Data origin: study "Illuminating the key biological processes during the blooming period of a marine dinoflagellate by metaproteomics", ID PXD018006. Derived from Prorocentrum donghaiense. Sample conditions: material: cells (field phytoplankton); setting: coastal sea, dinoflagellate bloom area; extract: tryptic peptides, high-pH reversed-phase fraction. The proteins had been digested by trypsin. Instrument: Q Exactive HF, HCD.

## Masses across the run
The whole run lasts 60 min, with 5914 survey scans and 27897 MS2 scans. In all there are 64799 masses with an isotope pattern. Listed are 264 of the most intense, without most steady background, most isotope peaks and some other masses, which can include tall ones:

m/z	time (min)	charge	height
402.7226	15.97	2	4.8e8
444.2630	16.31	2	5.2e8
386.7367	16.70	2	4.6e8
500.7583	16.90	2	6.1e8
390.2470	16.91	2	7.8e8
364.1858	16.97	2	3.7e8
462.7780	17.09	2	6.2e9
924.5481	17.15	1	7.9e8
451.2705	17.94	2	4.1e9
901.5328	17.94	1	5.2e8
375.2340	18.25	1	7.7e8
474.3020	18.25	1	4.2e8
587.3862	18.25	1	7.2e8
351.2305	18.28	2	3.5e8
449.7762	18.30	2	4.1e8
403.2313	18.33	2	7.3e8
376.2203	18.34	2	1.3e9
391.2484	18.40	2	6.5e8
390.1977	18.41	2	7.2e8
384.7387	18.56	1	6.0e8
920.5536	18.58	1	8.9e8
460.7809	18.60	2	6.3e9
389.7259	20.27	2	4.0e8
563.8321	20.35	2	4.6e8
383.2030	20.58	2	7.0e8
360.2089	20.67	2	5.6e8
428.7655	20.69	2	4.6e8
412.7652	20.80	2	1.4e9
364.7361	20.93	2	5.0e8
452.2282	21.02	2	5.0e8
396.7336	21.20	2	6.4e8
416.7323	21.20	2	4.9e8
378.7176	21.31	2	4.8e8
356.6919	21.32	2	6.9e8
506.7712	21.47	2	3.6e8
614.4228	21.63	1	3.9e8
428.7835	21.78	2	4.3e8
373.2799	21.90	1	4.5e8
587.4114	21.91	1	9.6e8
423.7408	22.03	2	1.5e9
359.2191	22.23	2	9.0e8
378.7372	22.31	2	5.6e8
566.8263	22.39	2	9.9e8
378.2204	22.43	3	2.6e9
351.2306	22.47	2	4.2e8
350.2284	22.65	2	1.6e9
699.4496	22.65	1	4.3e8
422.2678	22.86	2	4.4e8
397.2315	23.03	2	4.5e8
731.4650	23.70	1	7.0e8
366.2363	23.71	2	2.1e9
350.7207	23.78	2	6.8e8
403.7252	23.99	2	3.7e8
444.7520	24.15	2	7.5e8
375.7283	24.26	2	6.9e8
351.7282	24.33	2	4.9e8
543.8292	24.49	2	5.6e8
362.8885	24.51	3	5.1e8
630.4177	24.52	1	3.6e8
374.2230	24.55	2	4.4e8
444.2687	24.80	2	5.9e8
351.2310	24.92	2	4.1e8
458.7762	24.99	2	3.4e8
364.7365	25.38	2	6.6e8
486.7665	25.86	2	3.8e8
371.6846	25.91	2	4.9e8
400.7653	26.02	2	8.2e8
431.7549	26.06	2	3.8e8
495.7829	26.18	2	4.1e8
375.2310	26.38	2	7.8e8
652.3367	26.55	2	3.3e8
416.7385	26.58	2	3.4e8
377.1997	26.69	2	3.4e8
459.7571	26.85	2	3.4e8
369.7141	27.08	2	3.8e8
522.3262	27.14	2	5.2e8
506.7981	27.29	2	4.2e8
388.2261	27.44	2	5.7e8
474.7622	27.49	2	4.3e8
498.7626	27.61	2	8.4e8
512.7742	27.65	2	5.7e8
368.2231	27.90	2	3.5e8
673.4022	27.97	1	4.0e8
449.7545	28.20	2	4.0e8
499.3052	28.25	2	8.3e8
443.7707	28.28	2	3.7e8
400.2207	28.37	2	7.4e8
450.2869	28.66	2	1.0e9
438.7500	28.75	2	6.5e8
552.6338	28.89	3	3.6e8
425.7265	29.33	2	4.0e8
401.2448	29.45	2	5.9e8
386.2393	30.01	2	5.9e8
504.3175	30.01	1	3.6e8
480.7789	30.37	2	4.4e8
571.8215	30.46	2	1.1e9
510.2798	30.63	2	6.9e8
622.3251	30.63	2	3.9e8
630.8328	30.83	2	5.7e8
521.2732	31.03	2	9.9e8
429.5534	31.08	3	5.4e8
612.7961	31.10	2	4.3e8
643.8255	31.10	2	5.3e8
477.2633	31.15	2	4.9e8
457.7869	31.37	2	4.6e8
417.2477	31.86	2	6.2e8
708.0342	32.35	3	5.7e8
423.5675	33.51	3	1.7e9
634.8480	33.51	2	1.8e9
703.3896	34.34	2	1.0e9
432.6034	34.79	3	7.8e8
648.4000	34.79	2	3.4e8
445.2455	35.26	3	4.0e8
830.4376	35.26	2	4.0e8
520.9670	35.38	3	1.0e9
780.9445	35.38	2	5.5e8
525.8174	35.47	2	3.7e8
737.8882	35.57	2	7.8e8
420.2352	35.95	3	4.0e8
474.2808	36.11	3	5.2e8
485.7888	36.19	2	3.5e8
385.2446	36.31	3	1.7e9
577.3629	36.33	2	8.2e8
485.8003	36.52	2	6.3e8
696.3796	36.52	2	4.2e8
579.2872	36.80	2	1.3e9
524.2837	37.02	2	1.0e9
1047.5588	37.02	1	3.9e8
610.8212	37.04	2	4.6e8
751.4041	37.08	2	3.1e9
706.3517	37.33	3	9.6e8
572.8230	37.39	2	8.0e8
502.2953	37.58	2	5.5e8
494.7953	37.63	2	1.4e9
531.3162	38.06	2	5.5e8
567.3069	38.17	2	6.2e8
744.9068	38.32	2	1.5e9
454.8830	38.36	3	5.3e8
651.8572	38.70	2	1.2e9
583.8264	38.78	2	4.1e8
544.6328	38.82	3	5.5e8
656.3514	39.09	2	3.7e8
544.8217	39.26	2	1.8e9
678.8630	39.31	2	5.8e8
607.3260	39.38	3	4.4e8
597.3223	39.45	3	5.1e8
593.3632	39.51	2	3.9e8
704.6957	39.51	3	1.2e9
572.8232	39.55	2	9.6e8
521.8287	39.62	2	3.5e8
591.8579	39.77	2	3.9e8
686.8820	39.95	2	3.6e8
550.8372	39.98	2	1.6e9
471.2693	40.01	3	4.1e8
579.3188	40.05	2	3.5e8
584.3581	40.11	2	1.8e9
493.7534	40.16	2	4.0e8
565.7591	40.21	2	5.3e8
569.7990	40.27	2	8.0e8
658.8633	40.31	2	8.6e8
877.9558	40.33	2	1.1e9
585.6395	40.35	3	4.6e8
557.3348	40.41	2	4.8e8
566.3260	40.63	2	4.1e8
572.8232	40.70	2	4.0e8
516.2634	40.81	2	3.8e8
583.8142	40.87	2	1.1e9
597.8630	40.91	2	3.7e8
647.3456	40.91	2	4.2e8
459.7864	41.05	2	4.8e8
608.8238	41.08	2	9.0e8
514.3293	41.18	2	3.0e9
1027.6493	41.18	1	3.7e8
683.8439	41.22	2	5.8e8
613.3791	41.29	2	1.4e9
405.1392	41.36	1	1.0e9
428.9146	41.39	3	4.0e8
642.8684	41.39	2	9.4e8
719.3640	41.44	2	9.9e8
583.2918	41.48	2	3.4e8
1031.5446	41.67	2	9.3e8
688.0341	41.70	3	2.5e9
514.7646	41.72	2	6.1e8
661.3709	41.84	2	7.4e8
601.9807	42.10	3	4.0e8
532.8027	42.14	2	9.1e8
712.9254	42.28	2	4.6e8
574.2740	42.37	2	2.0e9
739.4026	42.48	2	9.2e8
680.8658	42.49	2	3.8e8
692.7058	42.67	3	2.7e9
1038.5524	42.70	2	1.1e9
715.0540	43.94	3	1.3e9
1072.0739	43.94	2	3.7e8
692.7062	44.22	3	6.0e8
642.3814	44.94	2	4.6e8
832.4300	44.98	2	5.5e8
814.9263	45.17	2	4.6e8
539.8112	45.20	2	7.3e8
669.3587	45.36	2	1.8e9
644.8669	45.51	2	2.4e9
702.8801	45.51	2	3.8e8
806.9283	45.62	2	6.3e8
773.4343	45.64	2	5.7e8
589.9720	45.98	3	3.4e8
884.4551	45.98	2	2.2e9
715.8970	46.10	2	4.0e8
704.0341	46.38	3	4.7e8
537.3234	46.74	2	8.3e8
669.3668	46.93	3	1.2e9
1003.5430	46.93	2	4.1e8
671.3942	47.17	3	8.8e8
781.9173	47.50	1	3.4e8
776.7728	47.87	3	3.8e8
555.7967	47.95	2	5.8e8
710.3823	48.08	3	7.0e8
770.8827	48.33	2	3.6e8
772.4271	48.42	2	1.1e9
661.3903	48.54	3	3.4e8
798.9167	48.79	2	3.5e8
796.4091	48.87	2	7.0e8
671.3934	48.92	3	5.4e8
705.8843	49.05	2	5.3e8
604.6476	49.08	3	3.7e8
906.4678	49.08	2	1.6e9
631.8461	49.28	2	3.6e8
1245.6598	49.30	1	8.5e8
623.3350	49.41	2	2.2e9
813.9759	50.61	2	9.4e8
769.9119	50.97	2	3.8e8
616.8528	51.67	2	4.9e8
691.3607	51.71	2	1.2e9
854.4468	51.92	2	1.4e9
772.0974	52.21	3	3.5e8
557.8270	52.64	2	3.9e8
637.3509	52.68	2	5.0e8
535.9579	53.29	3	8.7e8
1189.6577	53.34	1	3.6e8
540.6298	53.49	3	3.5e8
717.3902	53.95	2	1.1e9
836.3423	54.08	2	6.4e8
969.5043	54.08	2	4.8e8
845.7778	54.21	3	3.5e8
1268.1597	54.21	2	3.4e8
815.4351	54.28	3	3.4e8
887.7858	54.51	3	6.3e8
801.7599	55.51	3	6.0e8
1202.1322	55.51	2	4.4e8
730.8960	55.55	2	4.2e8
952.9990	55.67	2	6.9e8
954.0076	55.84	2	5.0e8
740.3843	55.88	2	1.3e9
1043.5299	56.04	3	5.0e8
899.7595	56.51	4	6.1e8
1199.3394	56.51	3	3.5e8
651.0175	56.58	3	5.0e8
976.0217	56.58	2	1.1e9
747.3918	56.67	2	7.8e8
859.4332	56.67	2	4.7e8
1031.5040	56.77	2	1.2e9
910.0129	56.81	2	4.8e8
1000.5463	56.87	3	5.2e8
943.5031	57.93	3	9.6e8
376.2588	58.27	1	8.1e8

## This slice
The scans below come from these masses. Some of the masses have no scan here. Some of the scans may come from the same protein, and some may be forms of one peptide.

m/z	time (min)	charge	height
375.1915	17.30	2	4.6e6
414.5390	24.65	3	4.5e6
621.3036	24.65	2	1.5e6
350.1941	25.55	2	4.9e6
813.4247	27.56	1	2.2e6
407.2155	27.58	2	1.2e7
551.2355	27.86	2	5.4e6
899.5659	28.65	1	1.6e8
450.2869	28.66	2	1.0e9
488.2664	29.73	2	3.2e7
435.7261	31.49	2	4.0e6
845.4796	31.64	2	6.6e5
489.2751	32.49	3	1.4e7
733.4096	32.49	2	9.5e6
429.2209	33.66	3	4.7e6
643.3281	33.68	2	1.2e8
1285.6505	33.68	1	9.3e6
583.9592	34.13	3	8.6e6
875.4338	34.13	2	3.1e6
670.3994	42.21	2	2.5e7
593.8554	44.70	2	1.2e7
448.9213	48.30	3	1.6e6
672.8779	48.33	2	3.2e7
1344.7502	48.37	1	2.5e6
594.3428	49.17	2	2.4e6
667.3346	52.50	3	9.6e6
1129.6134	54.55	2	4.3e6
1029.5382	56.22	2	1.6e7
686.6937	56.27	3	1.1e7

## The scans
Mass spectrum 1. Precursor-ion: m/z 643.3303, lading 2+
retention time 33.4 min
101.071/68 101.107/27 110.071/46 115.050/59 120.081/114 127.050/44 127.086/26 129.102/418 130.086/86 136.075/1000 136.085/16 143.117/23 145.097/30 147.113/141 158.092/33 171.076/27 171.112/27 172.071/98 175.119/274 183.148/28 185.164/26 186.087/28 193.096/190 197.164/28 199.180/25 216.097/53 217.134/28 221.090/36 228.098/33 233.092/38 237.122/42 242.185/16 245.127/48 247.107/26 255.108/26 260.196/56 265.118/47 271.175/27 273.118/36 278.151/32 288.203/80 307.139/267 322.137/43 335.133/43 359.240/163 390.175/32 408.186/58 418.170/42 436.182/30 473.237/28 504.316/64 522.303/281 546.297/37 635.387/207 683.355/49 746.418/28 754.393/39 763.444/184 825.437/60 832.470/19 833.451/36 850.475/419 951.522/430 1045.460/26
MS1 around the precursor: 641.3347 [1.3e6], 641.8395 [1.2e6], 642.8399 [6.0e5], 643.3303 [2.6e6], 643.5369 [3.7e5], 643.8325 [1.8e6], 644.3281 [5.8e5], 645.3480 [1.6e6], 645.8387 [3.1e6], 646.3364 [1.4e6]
Best hit: GGGYTSQIYALR
Conf.: very strong
Peak annotations:
- 101.071: Q immonium
- 115.050: b2
- 136.075: Y immonium
- 158.092: y1-17
- 172.071: b3
- 175.119: y1
- 193.096: int GY-28
- 216.097: int SQ
- 221.090: int GY
- 237.122: int YT-28
- 247.107: int YT-18
- 265.118: int YT
- 271.175: y2-17
- 288.203: y2
- 307.139: a4
- 322.137: int GYT
- 335.133: b4
- 359.240: y3
- 408.186: a5
- 418.170: b5-18
- 436.182: b5
- 522.303: y4
- 635.387: y5
- 746.418: y6-17
- 763.444: y6
- 832.470: y7-18
- 833.451: y7-17
- 850.475: y7
- 951.522: y8

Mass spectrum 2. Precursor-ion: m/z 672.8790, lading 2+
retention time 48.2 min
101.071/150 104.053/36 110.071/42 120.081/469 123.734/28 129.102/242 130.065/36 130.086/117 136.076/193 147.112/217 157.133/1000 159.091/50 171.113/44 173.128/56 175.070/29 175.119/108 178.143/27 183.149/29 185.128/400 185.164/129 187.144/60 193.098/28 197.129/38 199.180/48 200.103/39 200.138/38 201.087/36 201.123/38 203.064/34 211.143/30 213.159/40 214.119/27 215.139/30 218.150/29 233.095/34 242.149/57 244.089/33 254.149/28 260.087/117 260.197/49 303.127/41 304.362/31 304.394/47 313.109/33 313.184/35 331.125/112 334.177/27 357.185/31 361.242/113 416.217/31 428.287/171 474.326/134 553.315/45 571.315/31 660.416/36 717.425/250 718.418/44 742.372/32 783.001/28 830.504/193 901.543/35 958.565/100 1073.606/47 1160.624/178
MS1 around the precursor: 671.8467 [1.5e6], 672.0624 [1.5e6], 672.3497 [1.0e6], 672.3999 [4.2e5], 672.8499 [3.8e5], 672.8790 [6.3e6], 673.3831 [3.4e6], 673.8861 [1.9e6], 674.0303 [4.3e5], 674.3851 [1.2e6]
Best hit: ALSDGAIGWITLK
Conf.: very strong
Peak annotations:
- 129.102: y1-18
- 130.086: y1-17
- 147.112: y1
- 157.133: a2
- 159.091: W immonium
- 171.113: int IG
- 173.128: int LS-28
- 175.070: int SD-28
- 185.128: b2
- 187.144: int IT-28
- 197.129: int IT-18
- 201.123: int LS
- 203.064: int SD
- 215.139: int IT
- 242.149: int GAI
- 244.089: int DGA
- 254.149: b3-18
- 260.087: int SDG
- 260.197: y2
- 331.125: int SDGA
- 361.242: y3
- 474.326: y4
- 717.425: y6
- 830.504: y7
- 901.543: y8
- 958.565: y9
- 1073.606: y10
- 1160.624: y11

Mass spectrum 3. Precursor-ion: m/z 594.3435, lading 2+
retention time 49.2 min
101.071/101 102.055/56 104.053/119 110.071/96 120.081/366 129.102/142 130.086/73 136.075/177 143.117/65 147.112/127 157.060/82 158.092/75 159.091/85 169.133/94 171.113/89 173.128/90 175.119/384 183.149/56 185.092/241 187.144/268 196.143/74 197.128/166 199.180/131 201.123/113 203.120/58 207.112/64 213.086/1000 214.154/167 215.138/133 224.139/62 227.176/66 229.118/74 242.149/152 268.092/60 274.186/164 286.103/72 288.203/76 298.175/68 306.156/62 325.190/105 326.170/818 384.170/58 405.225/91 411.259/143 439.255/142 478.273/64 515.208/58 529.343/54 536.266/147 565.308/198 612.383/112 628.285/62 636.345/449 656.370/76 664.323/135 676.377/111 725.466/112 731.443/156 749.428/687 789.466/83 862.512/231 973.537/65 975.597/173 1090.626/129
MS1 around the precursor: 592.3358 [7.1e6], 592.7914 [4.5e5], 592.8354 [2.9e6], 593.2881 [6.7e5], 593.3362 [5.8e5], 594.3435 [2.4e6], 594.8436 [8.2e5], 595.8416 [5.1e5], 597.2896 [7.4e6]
Best hit: PDLILASFVGR
Conf.: very strong
Peak annotations:
- 120.081: F immonium
- 158.092: y1-17
- 175.119: y1
- 185.092: a2
- 199.180: int LI-28
- 201.123: int DL-28
- 213.086: b2
- 227.176: int LI
- 229.118: int DL
- 298.175: a3
- 326.170: b3
- 411.259: a4
- 439.255: b4
- 478.273: y4
- 565.308: y5
- 636.345: y6
- 749.428: y7
- 862.512: y8
- 975.597: y9
- 1090.626: y10

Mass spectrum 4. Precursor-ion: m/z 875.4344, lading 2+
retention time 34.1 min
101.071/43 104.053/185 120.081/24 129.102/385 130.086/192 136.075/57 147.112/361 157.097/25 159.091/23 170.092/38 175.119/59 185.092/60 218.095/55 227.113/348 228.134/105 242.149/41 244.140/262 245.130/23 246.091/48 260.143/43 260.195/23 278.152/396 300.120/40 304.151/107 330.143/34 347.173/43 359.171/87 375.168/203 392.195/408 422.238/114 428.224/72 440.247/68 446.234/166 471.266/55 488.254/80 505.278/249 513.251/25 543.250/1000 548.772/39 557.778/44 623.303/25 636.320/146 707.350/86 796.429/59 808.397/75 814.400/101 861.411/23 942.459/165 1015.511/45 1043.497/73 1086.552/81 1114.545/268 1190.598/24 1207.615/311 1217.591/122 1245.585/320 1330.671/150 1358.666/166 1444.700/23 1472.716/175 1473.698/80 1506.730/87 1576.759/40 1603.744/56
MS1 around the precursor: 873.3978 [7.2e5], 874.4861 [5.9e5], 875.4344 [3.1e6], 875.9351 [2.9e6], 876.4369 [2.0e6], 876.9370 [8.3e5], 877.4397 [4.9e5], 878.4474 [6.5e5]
Best hit: SRPSN(+0.98)GTLQTAMLNMK
Conf.: very strong
Peak annotations:
- 101.071: Q immonium
- 104.053: M immonium
- 129.102: y1-18
- 130.086: y1-17
- 147.112: y1
- 157.097: int PS-28
- 185.092: int PS
- 218.095: int NM-28
- 227.113: b2-17
- 228.134: int LN
- 242.149: int LQ
- 244.140: b2
- 245.130: int ML
- 246.091: int NM
- 260.143: y2-18
- 278.152: y2
- 300.120: int PSN(+0.98)
- 359.171: int MLN
- 375.168: y3-17
- 392.195: y3
- 428.224: b4
- 488.254: y4-17
- 505.278: y4
- 513.251: b10-18(2+)
- 543.250: b5
- 548.772: b11-18(2+)
- 557.778: b11(2+)
- 623.303: b12(2+)
- 636.320: y5
- 707.350: y6
- 808.397: y7
- 814.400: b8
- 942.459: b9
- 1015.511: a10
- 1043.497: b10
- 1086.552: a11
- 1114.545: b11
- 1190.598: y11-17
- 1207.615: y11
- 1217.591: a12
- 1245.585: b12
- 1330.671: a13
- 1358.666: b13
- 1472.716: b14
- 1506.730: y14
- 1603.744: b15

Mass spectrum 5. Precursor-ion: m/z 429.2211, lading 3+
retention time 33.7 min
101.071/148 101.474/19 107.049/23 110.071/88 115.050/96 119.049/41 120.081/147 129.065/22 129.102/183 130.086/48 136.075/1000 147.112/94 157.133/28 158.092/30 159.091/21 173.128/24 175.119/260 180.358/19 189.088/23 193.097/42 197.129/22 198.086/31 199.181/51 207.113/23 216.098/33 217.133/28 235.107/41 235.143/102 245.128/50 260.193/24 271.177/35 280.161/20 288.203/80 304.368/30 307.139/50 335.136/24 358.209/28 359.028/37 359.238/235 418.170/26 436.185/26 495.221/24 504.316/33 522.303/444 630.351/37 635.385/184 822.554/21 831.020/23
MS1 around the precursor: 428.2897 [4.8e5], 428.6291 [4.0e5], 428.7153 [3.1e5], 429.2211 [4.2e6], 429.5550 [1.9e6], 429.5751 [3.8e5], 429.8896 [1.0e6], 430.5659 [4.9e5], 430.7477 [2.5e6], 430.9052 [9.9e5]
Same neutral mass as scan 1, in a different charge state and at about the same time. Recurring here: that scan's b2, b4, b5, y1, y2, y3, y4 and y5.
Best hit: GGGYTSQIYALR
Conf.: very strong
Peak annotations:
- 101.071: Q immonium
- 115.050: b2
- 136.075: Y immonium
- 158.092: y1-17
- 175.119: y1
- 189.088: int TS
- 198.086: int SQ-18
- 207.113: int YA-28
- 216.098: int SQ
- 235.107: int YA
- 271.177: y2-17
- 288.203: y2
- 307.139: a4
- 335.136: b4
- 359.238: y3
- 418.170: b5-18
- 436.185: b5
- 522.303: y4
- 635.385: y5

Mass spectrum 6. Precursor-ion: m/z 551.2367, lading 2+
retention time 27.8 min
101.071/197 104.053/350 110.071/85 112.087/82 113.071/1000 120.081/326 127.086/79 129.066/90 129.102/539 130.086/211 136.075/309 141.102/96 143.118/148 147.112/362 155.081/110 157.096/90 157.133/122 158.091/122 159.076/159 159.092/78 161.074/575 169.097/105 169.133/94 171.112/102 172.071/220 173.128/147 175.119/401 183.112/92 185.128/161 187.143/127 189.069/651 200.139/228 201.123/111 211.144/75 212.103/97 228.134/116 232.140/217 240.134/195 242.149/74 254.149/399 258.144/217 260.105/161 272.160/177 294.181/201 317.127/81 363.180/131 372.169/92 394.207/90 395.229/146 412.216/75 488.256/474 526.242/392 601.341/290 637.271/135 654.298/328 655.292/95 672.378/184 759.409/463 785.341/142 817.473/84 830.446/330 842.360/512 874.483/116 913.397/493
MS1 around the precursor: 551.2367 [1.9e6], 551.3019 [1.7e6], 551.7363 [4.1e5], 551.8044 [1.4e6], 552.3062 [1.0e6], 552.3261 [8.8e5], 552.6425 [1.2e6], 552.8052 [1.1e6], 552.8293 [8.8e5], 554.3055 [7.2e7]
Best hit: GMAGMQYMGR
Conf.: very strong
Peak annotations:
- 101.071: Q immonium
- 104.053: M immonium
- 112.087: R-17 immonium
- 136.075: Y immonium
- 158.091: y1-17
- 161.074: a2
- 175.119: y1
- 189.069: b2
- 232.140: y2
- 260.105: b3
- 317.127: b4
- 363.180: y3
- 526.242: y4
- 637.271: y5-17
- 654.298: y5
- 785.341: y6
- 842.360: y7
- 913.397: y8

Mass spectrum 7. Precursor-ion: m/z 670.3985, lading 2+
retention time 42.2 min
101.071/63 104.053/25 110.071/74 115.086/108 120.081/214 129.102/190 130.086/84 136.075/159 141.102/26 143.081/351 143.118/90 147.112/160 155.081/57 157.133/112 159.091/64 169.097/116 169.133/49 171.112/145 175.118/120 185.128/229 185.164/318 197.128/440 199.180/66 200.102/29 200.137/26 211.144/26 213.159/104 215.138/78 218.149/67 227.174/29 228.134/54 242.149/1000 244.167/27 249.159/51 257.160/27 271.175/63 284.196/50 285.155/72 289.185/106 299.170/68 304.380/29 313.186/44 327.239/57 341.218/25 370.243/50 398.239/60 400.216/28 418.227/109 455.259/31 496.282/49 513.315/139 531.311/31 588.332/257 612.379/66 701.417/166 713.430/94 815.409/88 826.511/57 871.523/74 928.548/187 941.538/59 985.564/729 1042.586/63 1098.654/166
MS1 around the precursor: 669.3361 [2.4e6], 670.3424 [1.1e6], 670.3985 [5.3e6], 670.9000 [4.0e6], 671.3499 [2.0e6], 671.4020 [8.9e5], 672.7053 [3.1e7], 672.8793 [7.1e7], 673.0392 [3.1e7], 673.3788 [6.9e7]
Best hit: AAVIGGGLLGLEAAK
Conf.: very strong
Peak annotations:
- 115.086: a2
- 129.102: y1-18
- 130.086: y1-17
- 143.081: b2
- 143.118: int AV-28
- 147.112: y1
- 171.112: int AV
- 185.164: int VI-28
- 199.180: int LL-28
- 200.137: y2-18
- 213.159: int VI
- 218.149: y2
- 227.174: int LL
- 228.134: int IGG
- 242.149: b3
- 271.175: y3-18
- 284.196: int AVI
- 285.155: int IGGG
- 289.185: y3
- 341.218: int AVIG
- 400.216: y4-18
- 418.227: y4
- 531.311: y5
- 588.332: y6
- 701.417: y7
- 871.523: y9
- 928.548: y10
- 985.564: y11
- 1098.654: y12

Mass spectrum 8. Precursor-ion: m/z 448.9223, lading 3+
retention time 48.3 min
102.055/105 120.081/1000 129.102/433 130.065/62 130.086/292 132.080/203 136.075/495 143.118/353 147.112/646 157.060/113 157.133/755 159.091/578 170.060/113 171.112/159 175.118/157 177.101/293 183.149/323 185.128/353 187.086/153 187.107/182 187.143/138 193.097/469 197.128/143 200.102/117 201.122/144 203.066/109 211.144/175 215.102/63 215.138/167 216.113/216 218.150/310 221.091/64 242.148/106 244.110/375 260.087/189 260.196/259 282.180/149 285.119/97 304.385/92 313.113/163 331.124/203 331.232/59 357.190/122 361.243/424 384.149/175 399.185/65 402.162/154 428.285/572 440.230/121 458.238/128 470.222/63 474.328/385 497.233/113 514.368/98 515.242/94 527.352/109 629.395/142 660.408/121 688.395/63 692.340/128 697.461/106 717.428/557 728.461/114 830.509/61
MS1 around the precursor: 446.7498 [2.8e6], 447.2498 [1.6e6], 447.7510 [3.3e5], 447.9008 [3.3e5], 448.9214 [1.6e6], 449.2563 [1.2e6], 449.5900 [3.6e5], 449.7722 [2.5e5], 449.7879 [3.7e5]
The same neutral mass as scan 2, at another charge and at about the same time. Shared peaks include that scan's b2, y1, y2, y3, y4, y6 and y7.
Best hit: ALSDGAIGWITLK
Conf.: very strong
Peak annotations:
- 129.102: y1-18
- 130.086: y1-17
- 147.112: y1
- 157.133: a2
- 159.091: W immonium
- 185.128: b2
- 242.148: int GAI
- 260.087: int SDG
- 260.196: y2
- 331.124: int SDGA
- 357.190: int IGW
- 361.243: y3
- 458.238: int GWIT
- 474.328: y4
- 497.233: b6-18
- 515.242: b6
- 660.408: y5
- 717.428: y6
- 830.509: y7

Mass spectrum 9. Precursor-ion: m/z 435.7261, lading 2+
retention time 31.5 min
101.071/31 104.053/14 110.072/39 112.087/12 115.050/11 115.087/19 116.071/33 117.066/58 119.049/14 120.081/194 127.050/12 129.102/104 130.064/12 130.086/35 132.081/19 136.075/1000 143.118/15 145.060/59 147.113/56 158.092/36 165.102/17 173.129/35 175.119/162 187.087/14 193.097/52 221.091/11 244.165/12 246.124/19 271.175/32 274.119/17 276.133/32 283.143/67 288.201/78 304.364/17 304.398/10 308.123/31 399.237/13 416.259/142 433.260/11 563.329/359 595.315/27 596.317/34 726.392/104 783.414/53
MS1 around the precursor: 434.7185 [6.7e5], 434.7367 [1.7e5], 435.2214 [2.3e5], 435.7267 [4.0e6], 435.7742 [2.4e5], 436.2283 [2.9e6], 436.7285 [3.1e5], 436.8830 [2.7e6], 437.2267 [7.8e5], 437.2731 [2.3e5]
Best hit: SGYFQLR
Conf.: very strong
Peak annotations:
- 101.071: Q immonium
- 112.087: R-17 immonium
- 117.066: a2
- 120.081: F immonium
- 127.050: b2-18
- 136.075: Y immonium
- 145.060: b2
- 158.092: y1-17
- 175.119: y1
- 193.097: int GY-28
- 221.091: int GY
- 271.175: y2-17
- 276.133: int FQ
- 288.201: y2
- 308.123: b3
- 399.237: y3-17
- 416.259: y3
- 563.329: y4
- 726.392: y5
- 783.414: y6

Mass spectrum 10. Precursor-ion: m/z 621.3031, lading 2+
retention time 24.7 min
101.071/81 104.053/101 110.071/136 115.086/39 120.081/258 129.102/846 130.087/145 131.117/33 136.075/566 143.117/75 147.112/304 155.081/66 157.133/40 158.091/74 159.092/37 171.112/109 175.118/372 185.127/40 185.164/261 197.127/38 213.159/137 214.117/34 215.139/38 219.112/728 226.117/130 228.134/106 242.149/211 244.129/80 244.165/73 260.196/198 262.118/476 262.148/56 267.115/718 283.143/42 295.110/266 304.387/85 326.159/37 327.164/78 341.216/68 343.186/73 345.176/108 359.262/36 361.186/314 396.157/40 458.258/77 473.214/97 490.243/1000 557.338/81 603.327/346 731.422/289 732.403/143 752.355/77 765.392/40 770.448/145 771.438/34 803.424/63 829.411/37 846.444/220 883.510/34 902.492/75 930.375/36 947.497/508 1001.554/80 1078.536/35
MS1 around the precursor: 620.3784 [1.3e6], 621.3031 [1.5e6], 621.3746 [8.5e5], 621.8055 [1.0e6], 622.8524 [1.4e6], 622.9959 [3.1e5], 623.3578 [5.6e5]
Best hit: YMTDKIPMSR
Conf.: very strong
Peak annotations:
- 104.053: M immonium
- 136.075: Y immonium
- 158.091: y1-17
- 175.118: y1
- 244.129: int DK
- 262.148: y2
- 267.115: a2
- 295.110: b2
- 327.164: int TDK-18
- 345.176: int TDK
- 396.157: b3
- 458.258: int TDKI
- 473.214: y4-17
- 490.243: y4
- 603.327: y5
- 731.422: y6
- 752.355: b6
- 846.444: y7
- 947.497: y8
- 1078.536: y9

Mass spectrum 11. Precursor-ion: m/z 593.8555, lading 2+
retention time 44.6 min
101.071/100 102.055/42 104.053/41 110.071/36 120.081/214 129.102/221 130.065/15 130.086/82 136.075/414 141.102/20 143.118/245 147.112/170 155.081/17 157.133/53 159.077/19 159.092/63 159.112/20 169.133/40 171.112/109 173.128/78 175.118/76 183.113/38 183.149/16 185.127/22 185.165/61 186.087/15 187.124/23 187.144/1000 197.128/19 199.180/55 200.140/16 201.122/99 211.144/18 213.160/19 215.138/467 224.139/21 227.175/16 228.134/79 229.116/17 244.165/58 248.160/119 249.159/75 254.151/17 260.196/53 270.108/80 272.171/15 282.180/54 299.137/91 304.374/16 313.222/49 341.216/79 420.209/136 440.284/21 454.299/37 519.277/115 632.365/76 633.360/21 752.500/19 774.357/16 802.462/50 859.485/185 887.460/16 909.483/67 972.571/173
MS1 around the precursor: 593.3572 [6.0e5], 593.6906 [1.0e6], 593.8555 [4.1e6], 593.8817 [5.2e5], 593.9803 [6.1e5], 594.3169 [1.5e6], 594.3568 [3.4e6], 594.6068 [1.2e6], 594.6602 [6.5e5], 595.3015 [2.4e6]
Best hit: TLLGGLLVGDTK
Conf.: very strong
Peak annotations:
- 129.102: y1-18
- 130.086: y1-17
- 143.118: int LG-28
- 147.112: y1
- 171.112: int LG
- 185.165: int LV-28
- 187.144: a2
- 197.128: b2-18
- 199.180: int LL-28
- 213.160: int LV
- 215.138: b2
- 227.175: int LL
- 228.134: int LGG
- 248.160: y2
- 341.216: int LLGG
- 420.209: y4
- 519.277: y5
- 632.365: y6
- 802.462: y8
- 859.485: y9
- 972.571: y10

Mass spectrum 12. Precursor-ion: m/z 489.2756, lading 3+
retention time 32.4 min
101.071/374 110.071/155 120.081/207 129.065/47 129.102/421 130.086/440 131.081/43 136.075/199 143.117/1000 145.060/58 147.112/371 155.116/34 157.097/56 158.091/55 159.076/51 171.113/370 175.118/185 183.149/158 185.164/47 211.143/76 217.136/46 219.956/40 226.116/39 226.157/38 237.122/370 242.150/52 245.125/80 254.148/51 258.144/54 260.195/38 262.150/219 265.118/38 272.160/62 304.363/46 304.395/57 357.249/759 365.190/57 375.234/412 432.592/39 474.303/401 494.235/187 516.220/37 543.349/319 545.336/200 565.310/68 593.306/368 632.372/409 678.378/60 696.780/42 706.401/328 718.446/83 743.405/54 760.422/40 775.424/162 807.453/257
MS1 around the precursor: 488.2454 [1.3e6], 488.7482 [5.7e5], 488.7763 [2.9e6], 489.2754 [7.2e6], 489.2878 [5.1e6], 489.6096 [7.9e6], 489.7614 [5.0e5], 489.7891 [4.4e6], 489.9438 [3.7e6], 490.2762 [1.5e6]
Best hit: GGLHEVIQSAVISR
Conf.: very strong
Peak annotations:
- 101.071: Q immonium
- 110.071: H immonium
- 158.091: y1-17
- 175.118: y1
- 245.125: y2-17
- 258.144: int SAV
- 262.150: y2
- 365.190: b4
- 375.234: y3
- 474.303: y4
- 494.235: b5
- 545.336: y5
- 565.310: a6
- 593.306: b6
- 632.372: y6
- 706.401: b7
- 743.405: y7-17
- 760.422: y7

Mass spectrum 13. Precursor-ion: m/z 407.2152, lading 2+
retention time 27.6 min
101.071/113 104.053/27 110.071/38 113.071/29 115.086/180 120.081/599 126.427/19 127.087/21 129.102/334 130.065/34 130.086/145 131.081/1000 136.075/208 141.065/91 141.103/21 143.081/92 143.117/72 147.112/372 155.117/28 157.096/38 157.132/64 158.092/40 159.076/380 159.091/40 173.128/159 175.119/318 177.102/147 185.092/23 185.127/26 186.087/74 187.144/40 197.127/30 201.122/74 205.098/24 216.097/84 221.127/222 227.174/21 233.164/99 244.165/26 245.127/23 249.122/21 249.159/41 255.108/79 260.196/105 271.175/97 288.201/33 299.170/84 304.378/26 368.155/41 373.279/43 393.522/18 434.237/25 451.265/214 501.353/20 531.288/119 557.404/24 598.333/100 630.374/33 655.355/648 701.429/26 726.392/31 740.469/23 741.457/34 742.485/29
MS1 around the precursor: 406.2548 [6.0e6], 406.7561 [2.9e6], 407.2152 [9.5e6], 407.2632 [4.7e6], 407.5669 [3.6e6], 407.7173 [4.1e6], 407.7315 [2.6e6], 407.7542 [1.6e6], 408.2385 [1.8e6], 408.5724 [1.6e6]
Best hit: SAGFYIR
Conf.: very strong
Peak annotations:
- 120.081: F immonium
- 131.081: a2
- 136.075: Y immonium
- 141.065: b2-18
- 158.092: y1-17
- 159.076: b2
- 175.119: y1
- 177.102: int GF-28
- 205.098: int GF
- 216.097: b3
- 271.175: y2-17
- 288.201: y2
- 434.237: y3-17
- 451.265: y3
- 598.333: y4
- 655.355: y5
- 726.392: y6

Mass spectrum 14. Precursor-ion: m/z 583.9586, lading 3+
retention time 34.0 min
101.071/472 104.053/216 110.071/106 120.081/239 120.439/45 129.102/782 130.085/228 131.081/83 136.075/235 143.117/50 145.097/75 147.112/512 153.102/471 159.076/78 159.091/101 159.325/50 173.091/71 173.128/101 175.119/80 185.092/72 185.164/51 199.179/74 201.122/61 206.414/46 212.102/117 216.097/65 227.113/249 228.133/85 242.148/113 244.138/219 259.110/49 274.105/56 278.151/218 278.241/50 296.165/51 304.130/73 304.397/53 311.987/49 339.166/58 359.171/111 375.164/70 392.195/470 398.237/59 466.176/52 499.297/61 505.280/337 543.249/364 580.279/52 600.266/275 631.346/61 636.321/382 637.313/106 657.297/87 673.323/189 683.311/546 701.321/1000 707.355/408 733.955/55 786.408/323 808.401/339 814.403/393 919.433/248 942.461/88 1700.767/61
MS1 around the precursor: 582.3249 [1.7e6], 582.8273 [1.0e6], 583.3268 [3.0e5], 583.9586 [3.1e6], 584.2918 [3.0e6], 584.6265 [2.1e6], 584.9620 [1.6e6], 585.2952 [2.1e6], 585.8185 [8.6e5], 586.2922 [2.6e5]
Same neutral mass as scan 4, in a different charge state and at about the same time. The peaks in common include that scan's b9, y1, y2, y3, y4, y5, y6 and y7.
Best hit: SRPSN(+0.98)GTLQTAMLNMK
Conf.: strong
Peak annotations:
- 101.071: Q immonium
- 104.053: M immonium
- 129.102: y1-18
- 130.085: y1-17
- 131.081: int GT-28
- 145.097: int TA-28
- 147.112: y1
- 159.076: int GT
- 173.091: int TA
- 185.092: int PS
- 227.113: b2-17
- 228.133: int LN
- 242.148: int LQ
- 244.138: b2
- 274.105: int N(+0.98)GT
- 278.151: y2
- 304.130: int TAM
- 359.171: int MLN
- 375.164: y3-17
- 392.195: y3
- 505.280: y4
- 543.249: b5
- 600.266: b6
- 636.321: y5
- 673.323: a7
- 683.311: b7-18
- 701.321: b7
- 707.355: y6
- 786.408: a8
- 808.401: y7
- 814.403: b8
- 919.433: y8-17
- 942.461: b9

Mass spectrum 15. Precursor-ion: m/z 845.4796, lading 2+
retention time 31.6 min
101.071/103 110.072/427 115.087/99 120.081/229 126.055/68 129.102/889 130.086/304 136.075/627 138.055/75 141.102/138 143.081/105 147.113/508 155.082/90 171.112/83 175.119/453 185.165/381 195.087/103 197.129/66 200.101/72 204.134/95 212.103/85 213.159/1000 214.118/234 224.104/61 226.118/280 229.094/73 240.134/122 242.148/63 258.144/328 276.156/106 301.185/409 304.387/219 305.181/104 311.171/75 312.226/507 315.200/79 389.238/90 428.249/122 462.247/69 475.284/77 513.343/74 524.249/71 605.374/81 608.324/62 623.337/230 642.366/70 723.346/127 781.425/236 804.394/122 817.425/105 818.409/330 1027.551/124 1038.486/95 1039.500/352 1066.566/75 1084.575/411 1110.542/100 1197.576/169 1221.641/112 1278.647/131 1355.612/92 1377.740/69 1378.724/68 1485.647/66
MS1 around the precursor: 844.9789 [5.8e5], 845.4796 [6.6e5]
Best hit: VLVVGHGPIGHSFIEK isolated at M+1
Conf.: very strong
Peak annotations:
- 110.072: H immonium
- 120.081: F immonium
- 129.102: y1-18
- 130.086: y1-17
- 147.113: y1
- 155.082: int GP
- 171.112: int IG
- 185.165: a2
- 195.087: int GH
- 213.159: b2
- 258.144: y2-18
- 276.156: y2
- 312.226: b3
- 389.238: y3
- 605.374: b6
- 623.337: y5
- 817.425: y7
- 1027.551: y9
- 1066.566: y10-18
- 1084.575: y10
- 1221.641: y11
- 1278.647: y12
- 1377.740: y13

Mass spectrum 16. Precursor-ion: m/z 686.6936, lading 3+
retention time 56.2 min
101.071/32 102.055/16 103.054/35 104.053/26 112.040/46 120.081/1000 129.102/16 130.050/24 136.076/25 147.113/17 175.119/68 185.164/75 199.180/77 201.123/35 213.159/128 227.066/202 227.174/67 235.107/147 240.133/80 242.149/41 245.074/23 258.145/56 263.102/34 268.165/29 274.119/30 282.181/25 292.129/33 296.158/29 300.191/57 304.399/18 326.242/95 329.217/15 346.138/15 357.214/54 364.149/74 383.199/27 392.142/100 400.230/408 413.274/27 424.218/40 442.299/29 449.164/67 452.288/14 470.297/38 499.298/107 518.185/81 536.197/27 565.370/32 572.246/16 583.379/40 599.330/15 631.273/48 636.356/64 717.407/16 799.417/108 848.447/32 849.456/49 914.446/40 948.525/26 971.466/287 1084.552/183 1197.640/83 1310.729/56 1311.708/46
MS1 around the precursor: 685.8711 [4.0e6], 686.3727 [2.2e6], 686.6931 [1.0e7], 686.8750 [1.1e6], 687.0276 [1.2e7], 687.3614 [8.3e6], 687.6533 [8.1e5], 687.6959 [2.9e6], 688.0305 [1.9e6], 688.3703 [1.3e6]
Best hit: (+42.01)-SDFGSLVLLIGDYHVPQR
Conf.: very strong
Peak annotations:
- 101.071: Q immonium
- 102.055: a1
- 120.081: F immonium
- 130.050: b1
- 136.076: Y immonium
- 175.119: y1
- 185.164: int LV-28
- 199.180: int LL-28
- 201.123: int SL
- 213.159: int LV
- 227.066: b2-18
- 227.174: int LL
- 235.107: int DF-28
- 240.133: int GSL-18
- 245.074: b2
- 258.145: int GSL
- 263.102: int DF
- 274.119: int FGS-18
- 282.181: int SLV-18
- 292.129: int FGS
- 300.191: int SLV
- 326.242: int LVL
- 357.214: int GSLV
- 364.149: a3
- 383.199: y3-17
- 392.142: b3
- 400.230: y3
- 413.274: int SLVL
- 449.164: b4
- 499.298: y4
- 518.185: b5-18
- 536.197: b5
- 631.273: b6-18
- 636.356: y5
- 799.417: y6
- 914.446: y7
- 971.466: y8
- 1084.552: y9
- 1197.640: y10
- 1310.729: y11

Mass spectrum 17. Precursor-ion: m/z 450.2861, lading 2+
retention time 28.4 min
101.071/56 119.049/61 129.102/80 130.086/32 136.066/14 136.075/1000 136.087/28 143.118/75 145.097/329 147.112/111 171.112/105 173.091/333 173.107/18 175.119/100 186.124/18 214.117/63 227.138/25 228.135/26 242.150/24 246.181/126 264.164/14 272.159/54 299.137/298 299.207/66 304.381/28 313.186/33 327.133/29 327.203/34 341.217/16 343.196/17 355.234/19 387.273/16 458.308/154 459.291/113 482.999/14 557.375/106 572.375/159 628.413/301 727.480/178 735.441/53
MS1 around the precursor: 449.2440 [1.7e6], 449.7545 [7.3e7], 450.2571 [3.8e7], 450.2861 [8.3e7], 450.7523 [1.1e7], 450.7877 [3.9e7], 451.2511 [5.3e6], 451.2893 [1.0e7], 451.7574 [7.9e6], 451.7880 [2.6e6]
Best hit: TAVAVALVR
Conf.: very strong
Peak annotations:
- 145.097: a2
- 173.091: b2
- 175.119: y1
- 242.150: int AVA
- 272.159: b3
- 341.217: int AVAV
- 343.196: b4
- 355.234: int AVAL
- 387.273: y3
- 458.308: y4
- 557.375: y5
- 628.413: y6
- 727.480: y7

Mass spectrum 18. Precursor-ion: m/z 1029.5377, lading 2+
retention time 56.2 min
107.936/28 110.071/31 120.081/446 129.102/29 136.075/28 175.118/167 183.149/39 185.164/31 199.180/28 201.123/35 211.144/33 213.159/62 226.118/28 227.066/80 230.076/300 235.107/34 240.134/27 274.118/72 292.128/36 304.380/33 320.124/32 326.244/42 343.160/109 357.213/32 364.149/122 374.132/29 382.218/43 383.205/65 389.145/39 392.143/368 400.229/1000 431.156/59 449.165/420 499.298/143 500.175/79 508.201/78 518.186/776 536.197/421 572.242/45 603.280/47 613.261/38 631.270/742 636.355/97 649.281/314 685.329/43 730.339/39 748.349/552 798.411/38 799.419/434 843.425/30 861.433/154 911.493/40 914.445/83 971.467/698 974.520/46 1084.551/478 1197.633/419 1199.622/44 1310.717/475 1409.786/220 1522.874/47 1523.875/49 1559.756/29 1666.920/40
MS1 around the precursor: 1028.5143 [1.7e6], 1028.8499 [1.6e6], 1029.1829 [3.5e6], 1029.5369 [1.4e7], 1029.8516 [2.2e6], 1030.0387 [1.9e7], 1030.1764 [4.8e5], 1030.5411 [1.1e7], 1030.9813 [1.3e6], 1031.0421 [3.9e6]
The same neutral mass as scan 16, at another charge and at about the same time. Shared peaks include that scan's y4, y5, y6, y7, y8, y9, y10 and y11.
Best hit: (+42.01)-SDFGSLVLLIGDYHVPQR
Conf.: very strong
Peak annotations:
- 110.071: H immonium
- 120.081: F immonium
- 136.075: Y immonium
- 175.118: y1
- 185.164: int LV-28
- 201.123: int SL
- 213.159: int LV
- 226.118: int PQ
- 227.066: b2-18
- 274.118: int FGS-18
- 292.128: int FGS
- 320.124: int DFG
- 326.244: int LVL
- 357.213: int GSLV
- 364.149: a3
- 374.132: b3-18
- 382.218: y3-18
- 383.205: y3-17
- 392.143: b3
- 400.229: y3
- 431.156: b4-18
- 449.165: b4
- 499.298: y4
- 508.201: a5
- 518.186: b5-18
- 536.197: b5
- 631.270: b6-18
- 636.355: y5
- 649.281: b6
- 730.339: b7-18
- 748.349: b7
- 799.419: y6
- 843.425: b8-18
- 861.433: b8
- 914.445: y7
- 971.467: y8
- 974.520: b9
- 1084.551: y9
- 1197.633: y10
- 1310.717: y11
- 1409.786: y12
- 1522.874: y13
- 1523.875: y13+i
- 1559.756: b14
- 1666.920: y15

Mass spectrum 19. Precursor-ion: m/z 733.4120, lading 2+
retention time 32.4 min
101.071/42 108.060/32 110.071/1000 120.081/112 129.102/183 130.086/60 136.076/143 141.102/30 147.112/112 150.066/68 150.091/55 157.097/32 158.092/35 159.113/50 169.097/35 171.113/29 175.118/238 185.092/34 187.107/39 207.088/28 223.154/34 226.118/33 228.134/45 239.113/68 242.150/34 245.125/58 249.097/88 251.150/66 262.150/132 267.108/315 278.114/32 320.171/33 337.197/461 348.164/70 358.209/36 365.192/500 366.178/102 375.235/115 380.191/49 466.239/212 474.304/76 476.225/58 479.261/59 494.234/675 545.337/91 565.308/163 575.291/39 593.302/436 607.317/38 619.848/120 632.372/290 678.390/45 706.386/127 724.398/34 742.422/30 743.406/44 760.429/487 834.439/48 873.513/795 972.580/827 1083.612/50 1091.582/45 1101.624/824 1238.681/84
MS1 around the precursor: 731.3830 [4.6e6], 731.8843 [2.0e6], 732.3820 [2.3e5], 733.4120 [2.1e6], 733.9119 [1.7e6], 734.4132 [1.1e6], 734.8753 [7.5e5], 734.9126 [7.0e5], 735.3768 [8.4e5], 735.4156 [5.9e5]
Same neutral mass as scan 12, in a different charge state and at about the same time. The peaks in common include that scan's b7, y1, y2, y3, y4, y5, y6 and y7.
Best hit: GGLHEVIQSAVISR
Conf.: very strong
Peak annotations:
- 101.071: Q immonium
- 110.071: H immonium
- 158.092: y1-17
- 171.113: int GL
- 175.118: y1
- 223.154: int LH-28
- 228.134: b3
- 239.113: int HE-28
- 242.150: int IQ
- 245.125: y2-17
- 249.097: int HE-18
- 251.150: int LH
- 262.150: y2
- 267.108: int HE
- 337.197: a4
- 348.164: int HEV-18
- 358.209: y3-17
- 365.192: b4
- 366.178: int HEV
- 375.235: y3
- 380.191: int LHE
- 466.239: a5
- 474.304: y4
- 476.225: b5-18
- 479.261: int LHEV
- 494.234: b5
- 545.337: y5
- 565.308: a6
- 575.291: b6-18
- 593.302: b6
- 619.848: y11(2+)
- 632.372: y6
- 678.390: a7
- 706.386: b7
- 724.398: p-18(2+)
- 742.422: y7-18
- 743.406: y7-17
- 760.429: y7
- 834.439: b8
- 873.513: y8
- 972.580: y9
- 1083.612: y10-18
- 1091.582: b11
- 1101.624: y10
- 1238.681: y11

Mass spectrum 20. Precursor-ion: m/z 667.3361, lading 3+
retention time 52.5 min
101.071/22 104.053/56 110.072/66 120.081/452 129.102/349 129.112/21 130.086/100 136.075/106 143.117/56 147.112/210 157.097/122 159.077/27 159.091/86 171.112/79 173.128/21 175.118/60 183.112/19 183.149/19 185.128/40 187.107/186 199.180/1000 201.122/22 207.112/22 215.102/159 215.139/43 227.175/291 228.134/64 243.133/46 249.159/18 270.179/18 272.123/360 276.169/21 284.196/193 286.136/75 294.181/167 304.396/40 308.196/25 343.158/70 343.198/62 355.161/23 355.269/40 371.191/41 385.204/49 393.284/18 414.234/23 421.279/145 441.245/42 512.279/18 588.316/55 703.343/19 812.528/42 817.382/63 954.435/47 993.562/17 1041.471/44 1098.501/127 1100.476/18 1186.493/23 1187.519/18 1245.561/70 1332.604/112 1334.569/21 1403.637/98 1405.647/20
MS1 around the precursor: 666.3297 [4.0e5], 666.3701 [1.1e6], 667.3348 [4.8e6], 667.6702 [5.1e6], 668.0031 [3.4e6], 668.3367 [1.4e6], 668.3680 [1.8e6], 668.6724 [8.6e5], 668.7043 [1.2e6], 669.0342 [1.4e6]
Best hit: LLGVDVASFGSHNDFFFK
Conf.: very strong
Peak annotations:
- 110.072: H immonium
- 120.081: F immonium
- 129.102: y1-18
- 130.086: y1-17
- 143.117: int LG-28
- 147.112: y1
- 157.097: int GV
- 159.077: int AS
- 171.112: int LG
- 187.107: int VD-28
- 199.180: a2
- 215.102: int VD
- 227.175: b2
- 270.179: int LGV
- 272.123: int GVD
- 276.169: y2-18
- 284.196: b3
- 286.136: int DVA
- 294.181: y2
- 371.191: int GVDV
- 385.204: int LGVD
- 441.245: y3
- 588.316: y4
- 703.343: y5
- 817.382: y6
- 954.435: y7
- 1041.471: y8
- 1098.501: y9
- 1245.561: y10
- 1332.604: y11
- 1403.637: y12

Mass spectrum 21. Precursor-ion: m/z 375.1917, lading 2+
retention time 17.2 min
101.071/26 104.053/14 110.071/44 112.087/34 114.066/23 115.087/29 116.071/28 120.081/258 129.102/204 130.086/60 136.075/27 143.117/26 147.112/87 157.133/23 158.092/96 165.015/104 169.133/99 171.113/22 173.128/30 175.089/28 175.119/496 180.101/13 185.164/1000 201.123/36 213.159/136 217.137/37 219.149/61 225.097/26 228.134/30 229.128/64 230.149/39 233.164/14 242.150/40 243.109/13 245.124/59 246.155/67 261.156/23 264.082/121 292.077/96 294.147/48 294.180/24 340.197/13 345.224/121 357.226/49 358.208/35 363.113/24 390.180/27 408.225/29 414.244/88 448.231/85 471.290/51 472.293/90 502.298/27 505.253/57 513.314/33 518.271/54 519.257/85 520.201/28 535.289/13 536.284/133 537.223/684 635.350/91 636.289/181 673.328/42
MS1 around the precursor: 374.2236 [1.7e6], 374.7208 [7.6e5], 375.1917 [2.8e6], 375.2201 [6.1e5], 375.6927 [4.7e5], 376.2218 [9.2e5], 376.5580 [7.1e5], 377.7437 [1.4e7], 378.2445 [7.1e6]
Best hit: not identified

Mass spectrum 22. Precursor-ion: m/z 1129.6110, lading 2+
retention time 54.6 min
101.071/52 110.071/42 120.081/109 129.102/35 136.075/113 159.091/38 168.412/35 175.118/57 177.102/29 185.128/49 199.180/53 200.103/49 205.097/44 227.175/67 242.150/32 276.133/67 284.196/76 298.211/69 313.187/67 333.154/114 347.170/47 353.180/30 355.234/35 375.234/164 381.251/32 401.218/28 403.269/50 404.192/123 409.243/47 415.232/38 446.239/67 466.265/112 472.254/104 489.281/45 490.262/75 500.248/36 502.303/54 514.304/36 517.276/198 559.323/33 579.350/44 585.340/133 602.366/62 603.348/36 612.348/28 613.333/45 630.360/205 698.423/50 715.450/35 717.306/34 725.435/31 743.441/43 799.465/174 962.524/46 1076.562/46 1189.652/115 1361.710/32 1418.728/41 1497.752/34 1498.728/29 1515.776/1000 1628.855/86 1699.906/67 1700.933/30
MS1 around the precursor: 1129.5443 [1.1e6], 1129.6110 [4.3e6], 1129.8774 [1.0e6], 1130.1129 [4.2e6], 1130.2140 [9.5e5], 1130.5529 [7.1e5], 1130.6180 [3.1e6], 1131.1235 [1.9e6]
Best hit: LLGFQALPGGDLNYPVIDLSR
Conf.: very strong
Peak annotations:
- 101.071: Q immonium
- 120.081: F immonium
- 136.075: Y immonium
- 175.118: y1
- 177.102: int GF-28
- 185.128: int AL
- 199.180: a2
- 200.103: int QA
- 205.097: int GF
- 227.175: b2
- 276.133: int FQ
- 284.196: b3
- 313.187: int QAL
- 333.154: int GFQ
- 347.170: int FQA
- 375.234: y3
- 404.192: int GFQA
- 446.239: int LGFQ
- 472.254: y4-18
- 490.262: y4
- 559.323: b5
- 585.340: y5-18
- 602.366: a6
- 603.348: y5
- 612.348: b6-18
- 613.333: b6-17
- 630.360: b6
- 715.450: a7
- 725.435: b7-18
- 743.441: b7
- 799.465: y7
- 962.524: y8
- 1076.562: y9
- 1189.652: y10
- 1361.710: y12
- 1418.728: y13
- 1497.752: y14-18
- 1515.776: y14
- 1628.855: y15
- 1699.906: y16

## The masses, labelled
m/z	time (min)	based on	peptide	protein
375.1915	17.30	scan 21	unlabelled	-
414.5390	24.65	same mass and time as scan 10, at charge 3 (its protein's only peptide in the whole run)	YMTDKIPMSR	3-oxoacyl-[acyl-carrier-protein] reductase (A0ABN9SVA2) (rests on one peptide)
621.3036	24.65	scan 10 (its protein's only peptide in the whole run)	YMTDKIPMSR	3-oxoacyl-[acyl-carrier-protein] reductase (A0ABN9SVA2) (rests on one peptide)
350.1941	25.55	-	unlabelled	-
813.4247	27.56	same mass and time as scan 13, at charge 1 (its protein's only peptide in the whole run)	SAGFYIR	DNA/RNA-binding protein Alba-like domain-containing protein (A0ABN9TIV6) (rests on one peptide)
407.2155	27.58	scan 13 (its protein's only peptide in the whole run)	SAGFYIR	DNA/RNA-binding protein Alba-like domain-containing protein (A0ABN9TIV6) (rests on one peptide)
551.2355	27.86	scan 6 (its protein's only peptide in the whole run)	GMAGMQYMGR	Cytochrome c domain-containing protein (A0ABN9YD43) (rests on one peptide)
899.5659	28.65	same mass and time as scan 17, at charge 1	TAVAVALVR	PDZ domain-containing protein (A0ABN9QIG8)
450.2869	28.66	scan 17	TAVAVALVR	PDZ domain-containing protein (A0ABN9QIG8)
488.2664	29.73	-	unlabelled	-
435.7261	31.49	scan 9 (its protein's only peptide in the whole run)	SGYFQLR	1,3-beta-glucan synthase (A0ABN9UQA1) (rests on one peptide)
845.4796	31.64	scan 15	VLVVGHGPIGHSFIEK isolated at M+1	Pyridine nucleotide-disulfide oxidoreductase domain-containing protein 1 (A0ABN9WCS3)
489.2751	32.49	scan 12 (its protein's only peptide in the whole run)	GGLHEVIQSAVISR	Uncharacterized protein (A0ABN9VLT5) (rests on one peptide)
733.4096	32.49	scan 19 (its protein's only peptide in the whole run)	GGLHEVIQSAVISR	Uncharacterized protein (A0ABN9VLT5) (rests on one peptide)
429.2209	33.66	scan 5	GGGYTSQIYALR	PDZ domain-containing protein (A0ABN9QIG8)
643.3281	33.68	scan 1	GGGYTSQIYALR	PDZ domain-containing protein (A0ABN9QIG8)
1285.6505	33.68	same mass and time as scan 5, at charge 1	GGGYTSQIYALR	PDZ domain-containing protein (A0ABN9QIG8)
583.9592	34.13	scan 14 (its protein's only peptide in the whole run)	SRPSN(+0.98)GTLQTAMLNMK	Saccharopine dehydrogenase NADP binding domain-containing protein (A0ABN9WKB5) (rests on one peptide)
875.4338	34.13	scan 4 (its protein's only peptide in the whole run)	SRPSN(+0.98)GTLQTAMLNMK	Saccharopine dehydrogenase NADP binding domain-containing protein (A0ABN9WKB5) (rests on one peptide)
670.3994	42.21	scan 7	AAVIGGGLLGLEAAK	Pyridine nucleotide-disulfide oxidoreductase domain-containing protein 1 (A0ABN9WCS3)
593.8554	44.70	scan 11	TLLGGLLVGDTK	Pyridine nucleotide-disulfide oxidoreductase domain-containing protein 1 (A0ABN9WCS3)
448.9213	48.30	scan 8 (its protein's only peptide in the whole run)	ALSDGAIGWITLK	EF-hand domain-containing protein (A0ABN9QUT7) (rests on one peptide)
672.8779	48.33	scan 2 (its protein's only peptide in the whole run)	ALSDGAIGWITLK	EF-hand domain-containing protein (A0ABN9QUT7) (rests on one peptide)
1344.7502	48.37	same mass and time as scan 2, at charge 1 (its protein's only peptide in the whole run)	ALSDGAIGWITLK	EF-hand domain-containing protein (A0ABN9QUT7) (rests on one peptide)
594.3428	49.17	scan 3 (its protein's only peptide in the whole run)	PDLILASFVGR	Starch synthase catalytic domain-containing protein (A0ABN9VEB3) (rests on one peptide)
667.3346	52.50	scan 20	LLGVDVASFGSHNDFFFK	Pyridine nucleotide-disulfide oxidoreductase domain-containing protein 1 (A0ABN9WCS3)
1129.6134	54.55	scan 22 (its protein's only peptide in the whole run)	LLGFQALPGGDLNYPVIDLSR	Uncharacterized protein (A0ABN9VYU9) (rests on one peptide)
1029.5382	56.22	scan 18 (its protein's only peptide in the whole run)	(+42.01)-SDFGSLVLLIGDYHVPQR	Vacuolar protein sorting-associated protein 29 (A0ABN9S4X0) (rests on one peptide)
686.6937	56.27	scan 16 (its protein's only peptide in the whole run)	(+42.01)-SDFGSLVLLIGDYHVPQR	Vacuolar protein sorting-associated protein 29 (A0ABN9S4X0) (rests on one peptide)

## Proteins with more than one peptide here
- Scans 1, 5 and 17: 2 peptides of PDZ domain-containing protein (PCOR1329_LOCUS12230, A0ABN9QIG8, Prorocentrum cordatum). These scans cover residues 18-26 and 79-90 of its 764 residues.
- Scans 7, 11, 15 and 20: 4 peptides of Pyridine nucleotide-disulfide oxidoreductase domain-containing protein 1 (PCOR1329_LOCUS65259, A0ABN9WCS3, Prorocentrum cordatum). These scans cover residues 613-628, 778-792, 1014-1025 and 1418-1435 of its 2069 residues.